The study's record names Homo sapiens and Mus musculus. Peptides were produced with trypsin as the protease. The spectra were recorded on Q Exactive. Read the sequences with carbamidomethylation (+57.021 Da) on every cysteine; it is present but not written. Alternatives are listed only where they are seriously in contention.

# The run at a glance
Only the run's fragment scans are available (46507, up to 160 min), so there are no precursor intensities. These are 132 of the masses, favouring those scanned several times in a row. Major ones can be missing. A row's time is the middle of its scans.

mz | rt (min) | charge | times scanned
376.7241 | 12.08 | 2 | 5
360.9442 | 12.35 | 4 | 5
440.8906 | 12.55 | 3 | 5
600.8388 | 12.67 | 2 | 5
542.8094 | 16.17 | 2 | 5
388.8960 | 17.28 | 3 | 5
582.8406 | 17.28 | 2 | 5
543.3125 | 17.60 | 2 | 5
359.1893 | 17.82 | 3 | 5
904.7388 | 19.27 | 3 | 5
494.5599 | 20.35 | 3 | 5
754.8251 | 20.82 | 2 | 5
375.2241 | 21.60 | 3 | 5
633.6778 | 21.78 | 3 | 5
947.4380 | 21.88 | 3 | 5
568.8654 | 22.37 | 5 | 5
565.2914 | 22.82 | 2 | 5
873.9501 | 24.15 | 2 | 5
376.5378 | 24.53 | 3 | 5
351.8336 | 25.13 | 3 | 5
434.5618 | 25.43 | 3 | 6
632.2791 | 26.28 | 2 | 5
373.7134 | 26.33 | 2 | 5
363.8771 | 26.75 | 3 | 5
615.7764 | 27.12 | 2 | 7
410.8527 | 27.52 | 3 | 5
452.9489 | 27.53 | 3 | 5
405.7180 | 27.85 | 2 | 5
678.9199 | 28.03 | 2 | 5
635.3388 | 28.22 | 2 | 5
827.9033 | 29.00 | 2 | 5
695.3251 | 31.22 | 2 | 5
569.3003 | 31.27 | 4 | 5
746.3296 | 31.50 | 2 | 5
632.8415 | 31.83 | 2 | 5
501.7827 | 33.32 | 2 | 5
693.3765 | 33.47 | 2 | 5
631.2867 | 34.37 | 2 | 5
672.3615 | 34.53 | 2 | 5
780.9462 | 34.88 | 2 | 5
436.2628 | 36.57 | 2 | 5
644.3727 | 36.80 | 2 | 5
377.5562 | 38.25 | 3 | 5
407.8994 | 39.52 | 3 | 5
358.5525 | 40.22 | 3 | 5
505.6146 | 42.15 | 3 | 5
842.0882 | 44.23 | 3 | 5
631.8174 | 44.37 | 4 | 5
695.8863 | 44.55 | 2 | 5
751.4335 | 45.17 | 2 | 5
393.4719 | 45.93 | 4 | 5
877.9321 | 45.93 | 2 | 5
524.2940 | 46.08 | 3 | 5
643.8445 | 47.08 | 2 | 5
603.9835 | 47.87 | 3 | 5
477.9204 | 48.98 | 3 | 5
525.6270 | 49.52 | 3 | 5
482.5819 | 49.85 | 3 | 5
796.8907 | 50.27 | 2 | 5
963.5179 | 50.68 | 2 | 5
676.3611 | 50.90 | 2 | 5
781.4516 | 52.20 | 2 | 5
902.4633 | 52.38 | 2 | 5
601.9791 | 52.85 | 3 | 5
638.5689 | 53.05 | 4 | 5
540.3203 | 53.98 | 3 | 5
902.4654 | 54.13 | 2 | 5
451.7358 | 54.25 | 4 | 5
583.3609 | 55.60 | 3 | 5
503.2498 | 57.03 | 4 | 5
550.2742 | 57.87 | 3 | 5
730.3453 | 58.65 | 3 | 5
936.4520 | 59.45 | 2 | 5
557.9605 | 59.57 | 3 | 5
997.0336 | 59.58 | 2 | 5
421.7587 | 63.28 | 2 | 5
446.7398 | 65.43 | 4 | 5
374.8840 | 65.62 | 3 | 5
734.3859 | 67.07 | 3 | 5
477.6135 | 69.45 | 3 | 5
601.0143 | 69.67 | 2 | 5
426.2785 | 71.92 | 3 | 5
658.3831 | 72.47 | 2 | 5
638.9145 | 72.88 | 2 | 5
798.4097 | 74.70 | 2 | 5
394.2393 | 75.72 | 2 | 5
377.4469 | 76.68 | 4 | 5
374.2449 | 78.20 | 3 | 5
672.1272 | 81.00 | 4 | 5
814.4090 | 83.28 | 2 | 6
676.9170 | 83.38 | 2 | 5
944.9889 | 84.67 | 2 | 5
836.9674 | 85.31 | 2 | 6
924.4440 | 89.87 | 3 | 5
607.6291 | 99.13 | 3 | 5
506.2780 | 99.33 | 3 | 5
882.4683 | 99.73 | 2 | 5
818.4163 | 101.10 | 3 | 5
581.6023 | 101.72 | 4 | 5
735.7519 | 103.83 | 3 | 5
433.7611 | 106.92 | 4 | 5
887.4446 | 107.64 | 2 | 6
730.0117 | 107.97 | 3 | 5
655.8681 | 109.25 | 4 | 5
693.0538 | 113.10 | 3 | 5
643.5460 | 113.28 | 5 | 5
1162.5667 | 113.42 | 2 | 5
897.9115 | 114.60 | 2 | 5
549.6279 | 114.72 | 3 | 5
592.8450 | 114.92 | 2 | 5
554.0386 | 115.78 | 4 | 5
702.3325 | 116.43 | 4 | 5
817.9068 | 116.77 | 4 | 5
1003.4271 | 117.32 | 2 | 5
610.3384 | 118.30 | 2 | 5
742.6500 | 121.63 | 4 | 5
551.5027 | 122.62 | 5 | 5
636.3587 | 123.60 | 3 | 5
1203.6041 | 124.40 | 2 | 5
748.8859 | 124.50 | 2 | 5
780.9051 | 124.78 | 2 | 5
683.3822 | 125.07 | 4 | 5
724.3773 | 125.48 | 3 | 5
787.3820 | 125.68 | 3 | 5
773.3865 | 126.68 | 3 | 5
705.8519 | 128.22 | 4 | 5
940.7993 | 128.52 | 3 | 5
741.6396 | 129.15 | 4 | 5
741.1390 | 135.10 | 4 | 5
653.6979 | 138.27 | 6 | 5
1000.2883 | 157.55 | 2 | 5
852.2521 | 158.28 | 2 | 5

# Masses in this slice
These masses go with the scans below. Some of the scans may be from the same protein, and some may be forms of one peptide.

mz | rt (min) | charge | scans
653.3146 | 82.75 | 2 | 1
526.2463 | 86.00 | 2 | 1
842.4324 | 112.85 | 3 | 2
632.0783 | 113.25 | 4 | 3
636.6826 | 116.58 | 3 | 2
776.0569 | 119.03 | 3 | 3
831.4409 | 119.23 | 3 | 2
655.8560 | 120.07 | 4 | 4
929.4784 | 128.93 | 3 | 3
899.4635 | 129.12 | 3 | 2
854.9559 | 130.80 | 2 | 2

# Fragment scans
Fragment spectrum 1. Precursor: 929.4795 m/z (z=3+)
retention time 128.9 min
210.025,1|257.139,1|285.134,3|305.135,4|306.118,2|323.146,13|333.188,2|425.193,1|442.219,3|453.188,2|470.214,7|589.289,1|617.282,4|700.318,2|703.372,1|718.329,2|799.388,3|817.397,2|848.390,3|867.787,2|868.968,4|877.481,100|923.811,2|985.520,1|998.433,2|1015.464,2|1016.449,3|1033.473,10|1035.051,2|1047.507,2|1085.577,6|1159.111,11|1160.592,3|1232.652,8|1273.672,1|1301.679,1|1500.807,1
Peak assignments:
333.19 y3 +SAR
703.37 y6 +QLE
1047.51 y9 +TNE
1160.59 y10 +L
1273.67 y11 +L
1500.81 y13 +NI
877.48 y15^2+ +PR
985.52 y17^2+ +TD
1035.05 y18^2+ +V
1085.58 y19^2+ +T
1159.11 y20^2+ +F
1232.65 y21^2+ +F
867.79 y22^3+ +H
323.15 b3 +ANH
470.21 b4 +F
617.28 b5 +F
718.33 b6 +T
817.40 b7 +V
1033.47 b9 +TD
868.97 y15-NH3^2+
305.14 b3-H2O
306.12 b3-NH3
453.19 b4-NH3
700.32 b6-H2O
799.39 b7-H2O
1015.46 b9-H2O
1016.45 b9-NH3
442.22 a4
589.29 a5
923.81 p-NH3^3+
257.14 internal HF-CO
285.13 internal HF
Ranking: {"ANHFFTVTDPRNILLTNEQLESAR": "very high"}

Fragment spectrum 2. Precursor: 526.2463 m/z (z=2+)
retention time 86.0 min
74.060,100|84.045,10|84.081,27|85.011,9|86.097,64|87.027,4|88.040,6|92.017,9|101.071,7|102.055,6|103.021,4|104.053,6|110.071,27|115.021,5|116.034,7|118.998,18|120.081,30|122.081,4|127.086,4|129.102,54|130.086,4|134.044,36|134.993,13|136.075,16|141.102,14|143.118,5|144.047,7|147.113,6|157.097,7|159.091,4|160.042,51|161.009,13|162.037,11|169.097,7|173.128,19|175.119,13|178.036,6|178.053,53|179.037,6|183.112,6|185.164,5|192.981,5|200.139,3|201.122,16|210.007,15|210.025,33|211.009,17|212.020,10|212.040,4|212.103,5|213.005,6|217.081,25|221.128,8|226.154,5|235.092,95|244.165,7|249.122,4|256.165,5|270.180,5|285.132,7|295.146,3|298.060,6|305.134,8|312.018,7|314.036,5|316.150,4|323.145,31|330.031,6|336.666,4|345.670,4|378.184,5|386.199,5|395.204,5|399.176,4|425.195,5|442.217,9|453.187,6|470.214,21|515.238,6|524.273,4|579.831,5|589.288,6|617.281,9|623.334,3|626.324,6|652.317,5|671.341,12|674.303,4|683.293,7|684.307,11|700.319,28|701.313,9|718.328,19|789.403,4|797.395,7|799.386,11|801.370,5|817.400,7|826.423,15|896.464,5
Compared with scan 1, this peptide measures about 1734.94 Da lighter. Shared peaks include that scan's b3, b4, b5, b6 and b7.
Peak assignments:
134.04 y1 +D
235.09 y2 +T
323.15 b3 +ANH
470.21 b4 +F
617.28 b5 +F
718.33 b6 +T
817.40 b7 +V
116.03 y1-H2O
217.08 y2-H2O
316.15 y3-H2O
305.13 b3-H2O
453.19 b4-NH3
700.32 b6-H2O
799.39 b7-H2O
442.22 a4
589.29 a5
789.40 a7
399.18 internal NHF
74.06 imm. T
88.04 imm. D
110.07 imm. H
120.08 imm. F
Ranking: {"ANHFFTVTD": "very high"}

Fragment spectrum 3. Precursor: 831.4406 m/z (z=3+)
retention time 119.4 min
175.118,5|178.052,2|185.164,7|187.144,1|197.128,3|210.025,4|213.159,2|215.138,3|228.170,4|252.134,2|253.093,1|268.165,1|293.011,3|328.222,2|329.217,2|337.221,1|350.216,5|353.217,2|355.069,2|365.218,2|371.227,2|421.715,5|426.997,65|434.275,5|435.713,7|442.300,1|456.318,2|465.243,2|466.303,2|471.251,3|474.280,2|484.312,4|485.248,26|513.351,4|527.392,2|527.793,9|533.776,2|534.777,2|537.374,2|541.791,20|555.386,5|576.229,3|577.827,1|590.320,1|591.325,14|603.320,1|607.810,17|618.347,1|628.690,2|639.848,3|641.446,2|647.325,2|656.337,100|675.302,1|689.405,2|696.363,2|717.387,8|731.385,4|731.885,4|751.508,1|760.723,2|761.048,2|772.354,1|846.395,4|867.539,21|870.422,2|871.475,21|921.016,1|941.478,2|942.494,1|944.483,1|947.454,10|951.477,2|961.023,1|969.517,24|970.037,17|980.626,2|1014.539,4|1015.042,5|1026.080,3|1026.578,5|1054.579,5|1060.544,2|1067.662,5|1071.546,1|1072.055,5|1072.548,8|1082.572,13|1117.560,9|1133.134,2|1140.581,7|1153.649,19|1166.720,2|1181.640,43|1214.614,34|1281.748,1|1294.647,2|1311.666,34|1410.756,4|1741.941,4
Peak assignments:
175.12 y1 +R
474.28 y3 +LW
603.32 y4 +E
947.45 y7 +TEN
1060.54 y8 +L
1117.56 y9 +G
1214.61 y10 +P
607.81 y10^2+
1311.67 y11 +P
656.34 y11^2+
1014.54 y17^2+
1072.06 y18^2+ +D
1140.58 y19^2+ +H
760.72 y19^3+
213.16 b2 +IV
350.22 b3 +H
465.24 b4 +D
485.25 b8^2+
1082.57 b9 +I
541.79 b9^2+
1181.64 b10 +V
591.33 b10^2+
639.85 b11^2+ +P
1294.65 y11-NH3
647.33 y11-H2O^2+
951.48 b8-H2O
185.16 a2
1054.58 a9
1153.65 a10
187.14 internal LT-CO
197.13 internal VP
215.14 internal LT
252.13 internal PPG
253.09 internal HD
268.17 internal PGL
365.22 internal PPGL
1015.04 y17^2+ isotope
1072.55 y18^2+ isotope
Ranking: {"IVHDYRQGIVPPGLTENELWR": "very high"}

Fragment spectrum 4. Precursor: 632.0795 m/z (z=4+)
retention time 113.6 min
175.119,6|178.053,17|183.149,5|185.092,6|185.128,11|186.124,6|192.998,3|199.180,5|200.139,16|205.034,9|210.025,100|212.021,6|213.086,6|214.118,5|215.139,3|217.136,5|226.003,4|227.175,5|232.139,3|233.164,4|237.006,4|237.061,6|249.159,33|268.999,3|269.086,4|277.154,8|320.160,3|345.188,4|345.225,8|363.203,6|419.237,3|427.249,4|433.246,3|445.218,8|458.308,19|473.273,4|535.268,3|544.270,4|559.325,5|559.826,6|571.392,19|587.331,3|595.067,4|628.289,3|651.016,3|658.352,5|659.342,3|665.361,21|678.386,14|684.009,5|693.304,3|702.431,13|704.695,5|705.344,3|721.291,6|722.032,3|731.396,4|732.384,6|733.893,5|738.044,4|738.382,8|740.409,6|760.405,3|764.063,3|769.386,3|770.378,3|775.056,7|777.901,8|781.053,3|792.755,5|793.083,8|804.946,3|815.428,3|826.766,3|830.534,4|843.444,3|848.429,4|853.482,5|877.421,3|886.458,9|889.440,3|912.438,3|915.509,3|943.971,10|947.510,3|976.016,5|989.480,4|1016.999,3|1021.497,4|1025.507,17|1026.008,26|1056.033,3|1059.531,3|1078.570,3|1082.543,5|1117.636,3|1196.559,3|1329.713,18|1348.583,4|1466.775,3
Peak assignments:
175.12 y1 +R
232.14 y2 +G
345.23 y3 +I
458.31 y4 +L
571.39 y5 +I
702.43 y6 +M
830.53 y7 +K
1117.64 y10 +TGE
559.33 y10^2+
1329.71 y12 +PD
665.36 y12^2+
1466.78 y13 +H
733.89 y13^2+
886.46 y16^2+ +SAF
943.97 y17^2+ +D
1025.51 y18^2+ +Y
684.01 y18^3+
200.14 b2 +AK
363.20 b3 +Y
912.44 b8
1059.53 b9 +F
1196.56 b10 +H
1017.00 y18-NH3^2+
345.19 b3-H2O
1082.54 b19-NH3^2+
628.29 internal PDTGEK
559.83 y10^2+ isotope
1026.01 y18^2+ isotope
Ranking: {"AKYIYDSAFHPDTGEKMILIGR": "very high"}

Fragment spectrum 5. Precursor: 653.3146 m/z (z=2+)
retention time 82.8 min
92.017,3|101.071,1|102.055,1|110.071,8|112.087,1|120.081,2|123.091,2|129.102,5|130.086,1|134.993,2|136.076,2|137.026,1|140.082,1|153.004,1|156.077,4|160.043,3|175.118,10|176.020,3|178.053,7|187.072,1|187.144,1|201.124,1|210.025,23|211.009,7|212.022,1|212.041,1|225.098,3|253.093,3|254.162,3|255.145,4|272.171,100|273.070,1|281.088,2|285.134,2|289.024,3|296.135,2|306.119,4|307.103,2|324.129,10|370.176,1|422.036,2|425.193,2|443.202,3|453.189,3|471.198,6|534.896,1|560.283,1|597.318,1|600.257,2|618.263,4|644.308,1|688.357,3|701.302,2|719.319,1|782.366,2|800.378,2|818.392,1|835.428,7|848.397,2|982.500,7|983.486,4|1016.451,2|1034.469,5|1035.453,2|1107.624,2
Peak assignments:
175.12 y1 +R
272.17 y2 +P
688.36 y6
835.43 y7 +F
982.50 y8 +F
560.28 y9^2+ +H
187.07 b2 +AN[+0.9840]
324.13 b3 +H
471.20 b4 +F
618.26 b5 +F
719.32 b6 +T
818.39 b7 +V
1034.47 b9 +TD
254.16 y2-H2O
255.15 y2-NH3
370.18 y3-NH3
306.12 b3-H2O
307.10 b3-NH3
453.19 b4-H2O
600.26 b5-H2O
701.30 b6-H2O
800.38 b7-H2O
1016.45 b9-H2O
296.14 a3
443.20 a4
644.31 p-H2O^2+
201.12 internal TV
225.10 internal N[+0.9840]H-CO
253.09 internal N[+0.9840]H
285.13 internal HF
110.07 imm. H
112.09 imm. R-NH3
120.08 imm. F
Ranking: {"AN[+0.9840]HFFTVTDPR": "very high"}

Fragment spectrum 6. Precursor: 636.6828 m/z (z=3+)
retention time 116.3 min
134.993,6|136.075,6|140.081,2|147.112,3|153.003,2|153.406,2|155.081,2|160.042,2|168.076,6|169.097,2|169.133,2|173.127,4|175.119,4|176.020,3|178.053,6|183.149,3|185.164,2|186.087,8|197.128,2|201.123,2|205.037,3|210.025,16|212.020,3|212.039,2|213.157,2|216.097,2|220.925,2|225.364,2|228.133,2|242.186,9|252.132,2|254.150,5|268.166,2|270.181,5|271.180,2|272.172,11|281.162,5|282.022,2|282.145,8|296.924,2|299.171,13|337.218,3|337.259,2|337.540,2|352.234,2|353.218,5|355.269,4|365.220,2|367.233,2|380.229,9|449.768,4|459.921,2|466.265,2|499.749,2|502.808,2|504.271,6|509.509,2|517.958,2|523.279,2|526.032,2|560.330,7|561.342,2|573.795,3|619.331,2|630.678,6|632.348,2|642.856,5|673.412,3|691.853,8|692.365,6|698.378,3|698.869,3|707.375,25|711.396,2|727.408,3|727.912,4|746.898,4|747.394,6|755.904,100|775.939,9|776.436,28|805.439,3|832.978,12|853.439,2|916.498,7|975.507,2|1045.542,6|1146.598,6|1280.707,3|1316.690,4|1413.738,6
Peak assignments:
147.11 y1 +K
560.33 y4 +WRA
673.41 y5 +L
916.50 y7 +NE
1045.54 y8 +E
523.28 y8^2+
1146.60 y9 +T
573.80 y9^2+
1316.69 y11 +GL
1413.74 y12 +P
707.38 y12^2+
755.90 y13^2+ +P
805.44 y14^2+ +V
186.09 b2 +QG
299.17 b3 +I
201.12 y2-NH3
698.38 y12-H2O^2+
698.87 y12-NH3^2+
746.90 y13-H2O^2+
747.39 y13-NH3^2+
168.08 b2-H2O
281.16 b3-H2O
282.15 b3-NH3
380.23 b4-H2O
975.51 b10-NH3
271.18 a3
630.68 p-H2O^3+
155.08 internal PG
169.13 internal VP-CO
185.16 internal IV-CO
197.13 internal VP
213.16 internal IV
252.13 internal PPG
268.17 internal PGL
270.18 internal GIV
365.22 internal PPGL
367.23 internal GIVP
466.27 internal PPGLT
Ranking: {"QGIVPPGLTENELWRAK": "very high"}

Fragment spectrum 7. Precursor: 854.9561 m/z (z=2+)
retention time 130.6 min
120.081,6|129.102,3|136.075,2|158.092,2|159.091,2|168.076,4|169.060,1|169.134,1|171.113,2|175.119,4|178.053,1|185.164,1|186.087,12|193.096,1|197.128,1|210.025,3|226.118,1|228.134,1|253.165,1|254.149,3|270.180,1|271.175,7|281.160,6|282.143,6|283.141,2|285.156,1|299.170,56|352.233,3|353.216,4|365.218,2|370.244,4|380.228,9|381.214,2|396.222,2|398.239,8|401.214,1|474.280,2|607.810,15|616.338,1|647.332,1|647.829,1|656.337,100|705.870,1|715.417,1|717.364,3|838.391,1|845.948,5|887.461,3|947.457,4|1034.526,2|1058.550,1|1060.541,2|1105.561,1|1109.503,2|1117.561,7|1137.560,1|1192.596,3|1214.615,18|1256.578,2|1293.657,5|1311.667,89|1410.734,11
Relative to scan 6, this peptide measures about 199.13 Da lighter. The peaks in common include that scan's b2 and b3. Moved by the same mass: that scan's y5 to 474.28 (y3 here), y7 to 717.36 (y5 here), y9 to 947.46 (y7 here), y11 to 1117.56 (y9 here), y12 to 1214.62 (y10 here).
Peak assignments:
175.12 y1 +R
474.28 y3 +LW
717.36 y5 +NE
947.46 y7 +TE
1060.54 y8 +L
1117.56 y9 +G
1214.62 y10 +P
607.81 y10^2+
1311.67 y11 +P
656.34 y11^2+
1410.73 y12 +V
705.87 y12^2+
186.09 b2 +QG
299.17 b3 +I
398.24 b4 +V
1293.66 y11-H2O
647.33 y11-H2O^2+
647.83 y11-NH3^2+
168.08 b2-H2O
169.06 b2-NH3
281.16 b3-H2O
282.14 b3-NH3
380.23 b4-H2O
381.21 b4-NH3
158.09 a2
271.18 a3
370.24 a4
845.95 p-H2O^2+
169.13 internal VP-CO
171.11 internal GI
197.13 internal VP
270.18 internal GIV
365.22 internal PPGL
159.09 imm. W
Ranking: {"QGIVPPGLTENELWR": "very high"}

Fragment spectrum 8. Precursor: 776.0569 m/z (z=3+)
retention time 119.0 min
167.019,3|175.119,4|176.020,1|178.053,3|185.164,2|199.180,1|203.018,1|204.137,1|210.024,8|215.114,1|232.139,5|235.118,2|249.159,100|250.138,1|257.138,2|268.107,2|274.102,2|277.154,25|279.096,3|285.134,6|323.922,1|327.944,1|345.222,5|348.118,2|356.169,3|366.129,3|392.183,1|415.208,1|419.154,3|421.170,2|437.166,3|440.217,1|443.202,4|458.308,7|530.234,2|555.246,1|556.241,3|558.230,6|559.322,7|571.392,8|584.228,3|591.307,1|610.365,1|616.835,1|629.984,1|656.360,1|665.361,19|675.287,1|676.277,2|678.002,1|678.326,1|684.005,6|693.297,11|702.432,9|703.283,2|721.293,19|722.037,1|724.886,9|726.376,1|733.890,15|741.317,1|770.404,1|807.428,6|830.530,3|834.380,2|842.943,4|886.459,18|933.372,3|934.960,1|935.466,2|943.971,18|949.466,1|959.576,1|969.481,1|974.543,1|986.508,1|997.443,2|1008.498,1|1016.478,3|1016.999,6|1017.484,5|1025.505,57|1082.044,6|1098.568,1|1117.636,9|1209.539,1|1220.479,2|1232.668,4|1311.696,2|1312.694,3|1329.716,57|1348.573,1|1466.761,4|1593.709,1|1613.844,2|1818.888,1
Compared with scan 4, the neutral mass is about 199.14 Da lighter. Recurring here: scan 4's y12, y12^2+, y13, y13^2+, y16^2+, y17^2+, y18^2+ and y18^3+.
Peak assignments:
175.12 y1 +R
232.14 y2 +G
345.22 y3 +I
458.31 y4 +L
571.39 y5 +I
702.43 y6 +M
830.53 y7 +K
959.58 y8 +E
1117.64 y10 +TG
559.32 y10^2+
1232.67 y11 +D
616.84 y11^2+
1329.72 y12 +P
665.36 y12^2+
1466.76 y13 +H
733.89 y13^2+
1613.84 y14 +F
807.43 y14^2+
842.94 y15^2+ +A
886.46 y16^2+ +S
943.97 y17^2+ +D
1025.51 y18^2+ +Y
684.01 y18^3+
1082.04 y19^2+ +I
277.15 b2 +YI
440.22 b3 +Y
555.25 b4 +D
997.44 b8
215.11 y2-NH3
1311.70 y12-H2O
1312.69 y12-NH3
656.36 y12-H2O^2+
724.89 y13-H2O^2+
934.96 y17-H2O^2+
935.47 y17-NH3^2+
1017.00 y18-NH3^2+
675.29 b12-H2O^2+
249.16 a2
235.12 internal HP
257.14 internal FH-CO
274.10 internal DSA
279.10 internal YD
285.13 internal FH
348.12 internal YDS-H2O
356.17 internal AFH
366.13 internal YDS
392.18 internal IYD
421.17 internal DSAF
437.17 internal YDSA
443.20 internal SAFH
Ranking: {"YIYDSAFHPDTGEKMILIGR": "very high"}

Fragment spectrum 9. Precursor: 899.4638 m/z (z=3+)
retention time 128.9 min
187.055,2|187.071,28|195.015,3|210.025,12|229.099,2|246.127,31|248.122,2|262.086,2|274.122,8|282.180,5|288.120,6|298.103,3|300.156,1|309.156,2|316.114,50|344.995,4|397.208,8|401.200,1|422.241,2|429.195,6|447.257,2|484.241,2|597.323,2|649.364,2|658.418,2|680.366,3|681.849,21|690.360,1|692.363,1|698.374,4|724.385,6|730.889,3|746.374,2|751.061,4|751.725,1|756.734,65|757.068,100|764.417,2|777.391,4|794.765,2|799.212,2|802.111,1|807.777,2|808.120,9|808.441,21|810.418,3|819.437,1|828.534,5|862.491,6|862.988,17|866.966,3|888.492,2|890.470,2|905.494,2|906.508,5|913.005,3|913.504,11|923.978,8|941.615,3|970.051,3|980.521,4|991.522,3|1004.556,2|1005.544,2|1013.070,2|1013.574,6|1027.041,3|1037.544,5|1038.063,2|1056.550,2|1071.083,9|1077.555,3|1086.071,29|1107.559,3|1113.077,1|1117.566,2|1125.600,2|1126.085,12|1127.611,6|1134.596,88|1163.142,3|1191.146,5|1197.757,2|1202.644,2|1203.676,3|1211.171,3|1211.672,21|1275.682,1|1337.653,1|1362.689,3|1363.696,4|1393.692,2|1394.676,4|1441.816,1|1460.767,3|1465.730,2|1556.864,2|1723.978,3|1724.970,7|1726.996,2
Peak assignments:
680.37 y6
1362.69 y11
681.85 y11^2+
746.37 y12^2+ +E
810.42 y13^2+ +K
866.97 y14^2+ +I
923.98 y15^2+ +N
980.52 y16^2+ +I
1037.54 y17^2+ +N
1086.07 y18^2+ +P
1134.60 y19^2+ +P
1191.15 y20^2+ +L
187.07 b2 +[+42.0106]-SG
316.11 b3 +E
429.20 b4 +L
1077.56 b10
1125.60 y19-H2O^2+
1126.09 y19-NH3^2+
298.10 b3-H2O
288.12 a3
401.20 a4
300.16 internal GEL
309.16 internal PPN
397.21 internal GELP
422.24 internal LPPN
649.36 internal PPNINI
1363.70 y11 isotope
Ranking: {"[+42.0106]-SGELPPNINIKEPRWDQSTFIGR": "very high"}

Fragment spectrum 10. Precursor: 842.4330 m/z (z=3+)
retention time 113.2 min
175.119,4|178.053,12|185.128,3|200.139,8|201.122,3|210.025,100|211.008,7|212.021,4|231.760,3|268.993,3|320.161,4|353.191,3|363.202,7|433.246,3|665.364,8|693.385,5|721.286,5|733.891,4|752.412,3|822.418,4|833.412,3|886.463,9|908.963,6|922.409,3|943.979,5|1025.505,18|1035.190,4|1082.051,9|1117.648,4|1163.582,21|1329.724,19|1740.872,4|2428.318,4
Same neutral mass as scan 4, at another charge and at about the same time. The peaks in common include scan 4's y1, y10, y12, y12^2+, y13^2+, y16^2+, y17^2+ and y18^2+.
Peak assignments:
175.12 y1 +R
1117.65 y10
1329.72 y12 +PD
665.36 y12^2+
733.89 y13^2+ +H
886.46 y16^2+ +SAF
943.98 y17^2+ +D
1025.51 y18^2+ +Y
1082.05 y19^2+ +I
1163.58 y20^2+ +Y
200.14 b2 +AK
363.20 b3 +Y
Ranking: {"AKYIYDSAFHPDTGEKMILIGR": "high"}

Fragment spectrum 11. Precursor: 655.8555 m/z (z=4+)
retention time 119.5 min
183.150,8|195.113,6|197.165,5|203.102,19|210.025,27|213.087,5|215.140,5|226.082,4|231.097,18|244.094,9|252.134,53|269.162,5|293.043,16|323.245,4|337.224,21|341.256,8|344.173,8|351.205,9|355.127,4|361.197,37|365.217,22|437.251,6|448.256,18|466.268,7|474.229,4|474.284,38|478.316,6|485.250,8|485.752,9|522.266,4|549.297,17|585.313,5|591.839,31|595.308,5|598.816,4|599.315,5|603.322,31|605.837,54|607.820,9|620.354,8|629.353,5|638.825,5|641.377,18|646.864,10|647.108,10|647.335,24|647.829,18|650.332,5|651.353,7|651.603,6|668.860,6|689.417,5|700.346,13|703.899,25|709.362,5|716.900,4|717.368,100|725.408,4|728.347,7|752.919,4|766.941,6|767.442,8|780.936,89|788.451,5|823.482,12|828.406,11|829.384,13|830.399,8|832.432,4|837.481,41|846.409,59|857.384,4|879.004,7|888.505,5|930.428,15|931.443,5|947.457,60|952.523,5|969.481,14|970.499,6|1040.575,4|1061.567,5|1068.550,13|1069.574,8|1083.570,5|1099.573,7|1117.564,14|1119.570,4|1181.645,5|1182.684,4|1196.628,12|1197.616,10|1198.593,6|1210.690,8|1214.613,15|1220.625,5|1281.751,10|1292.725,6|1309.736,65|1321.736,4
Compared with scan 3, the neutral mass is about 128.09 Da heavier. The peaks in common include scan 3's y3, y4, y7, y9, y10 and y10^2+. Moved by the same mass, divided by the ion's charge: that scan's b2 to 341.26 (b3 here), b3 to 478.32 (b4 here), b8^2+ to 549.30 (b9^2+ here), b9^2+ to 605.84 (b10^2+ here), b10 to 1309.74 (b11 here).
Peak assignments:
361.20 y2 +WR
474.28 y3 +L
603.32 y4 +E
717.37 y5 +N
846.41 y6 +E
947.46 y7 +T
474.23 y7^2+
1117.56 y9 +GL
1214.61 y10 +P
607.82 y10^2+
341.26 b3 +KIV
478.32 b4 +H
1040.58 b8
549.30 b9^2+ +G
605.84 b10^2+ +I
1309.74 b11 +V
437.25 b11^3+
703.90 b12^2+ +P
780.94 b14^2+ +PG
837.48 b15^2+ +L
952.52 b17^2+ +TE
344.17 y2-NH3
585.31 y4-H2O
700.35 y5-NH3
828.41 y6-H2O
829.38 y6-NH3
930.43 y7-NH3
522.27 y8-NH3^2+
598.82 y10-H2O^2+
647.34 y11-H2O^2+
647.83 y11-NH3^2+
323.25 b3-H2O
1292.73 b11-NH3
646.86 b11-NH3^2+
879.00 b16-H2O^2+
1281.75 a11
651.35 p-H2O^4+
651.60 p-NH3^4+
195.11 internal PP
203.10 internal TE-CO
213.09 internal TE-H2O
215.14 internal LT
226.08 internal EN-H2O
231.10 internal TE
244.09 internal EN
252.13 internal PPG
351.21 internal VPPG
365.22 internal PPGL
466.27 internal PPGLT
595.31 internal PPGLTE
599.32 y10-H2O^2+ isotope
Ranking: {"KIVHDYRQGIVPPGLTENELWR": "very high"}

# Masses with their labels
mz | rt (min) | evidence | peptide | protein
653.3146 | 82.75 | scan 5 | AN[+0.9840]HFFTVTDPR | SFXN1
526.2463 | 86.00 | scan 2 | ANHFFTVTD | SFXN1
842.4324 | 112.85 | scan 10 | AKYIYDSAFHPDTGEKMILIGR | SFXN1
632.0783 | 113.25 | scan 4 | AKYIYDSAFHPDTGEKMILIGR | SFXN1
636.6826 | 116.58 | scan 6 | QGIVPPGLTENELWRAK | SFXN1
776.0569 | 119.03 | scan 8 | YIYDSAFHPDTGEKMILIGR | SFXN1
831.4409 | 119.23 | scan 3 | IVHDYRQGIVPPGLTENELWR | SFXN1
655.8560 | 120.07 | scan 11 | KIVHDYRQGIVPPGLTENELWR | SFXN1
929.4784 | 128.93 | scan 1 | ANHFFTVTDPRNILLTNEQLESAR | SFXN1
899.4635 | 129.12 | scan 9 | [+42.0106]-SGELPPNINIKEPRWDQSTFIGR | SFXN1
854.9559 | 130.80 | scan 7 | QGIVPPGLTENELWR | SFXN1

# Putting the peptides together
- Scans 1, 2, 3, 4, 5, 6, 7, 8, 9, 10 and 11: 10 peptides of Sideroflexin-1 (SFXN1, Q9H9B4). These scans cover residues 2-92 of its 322 residues.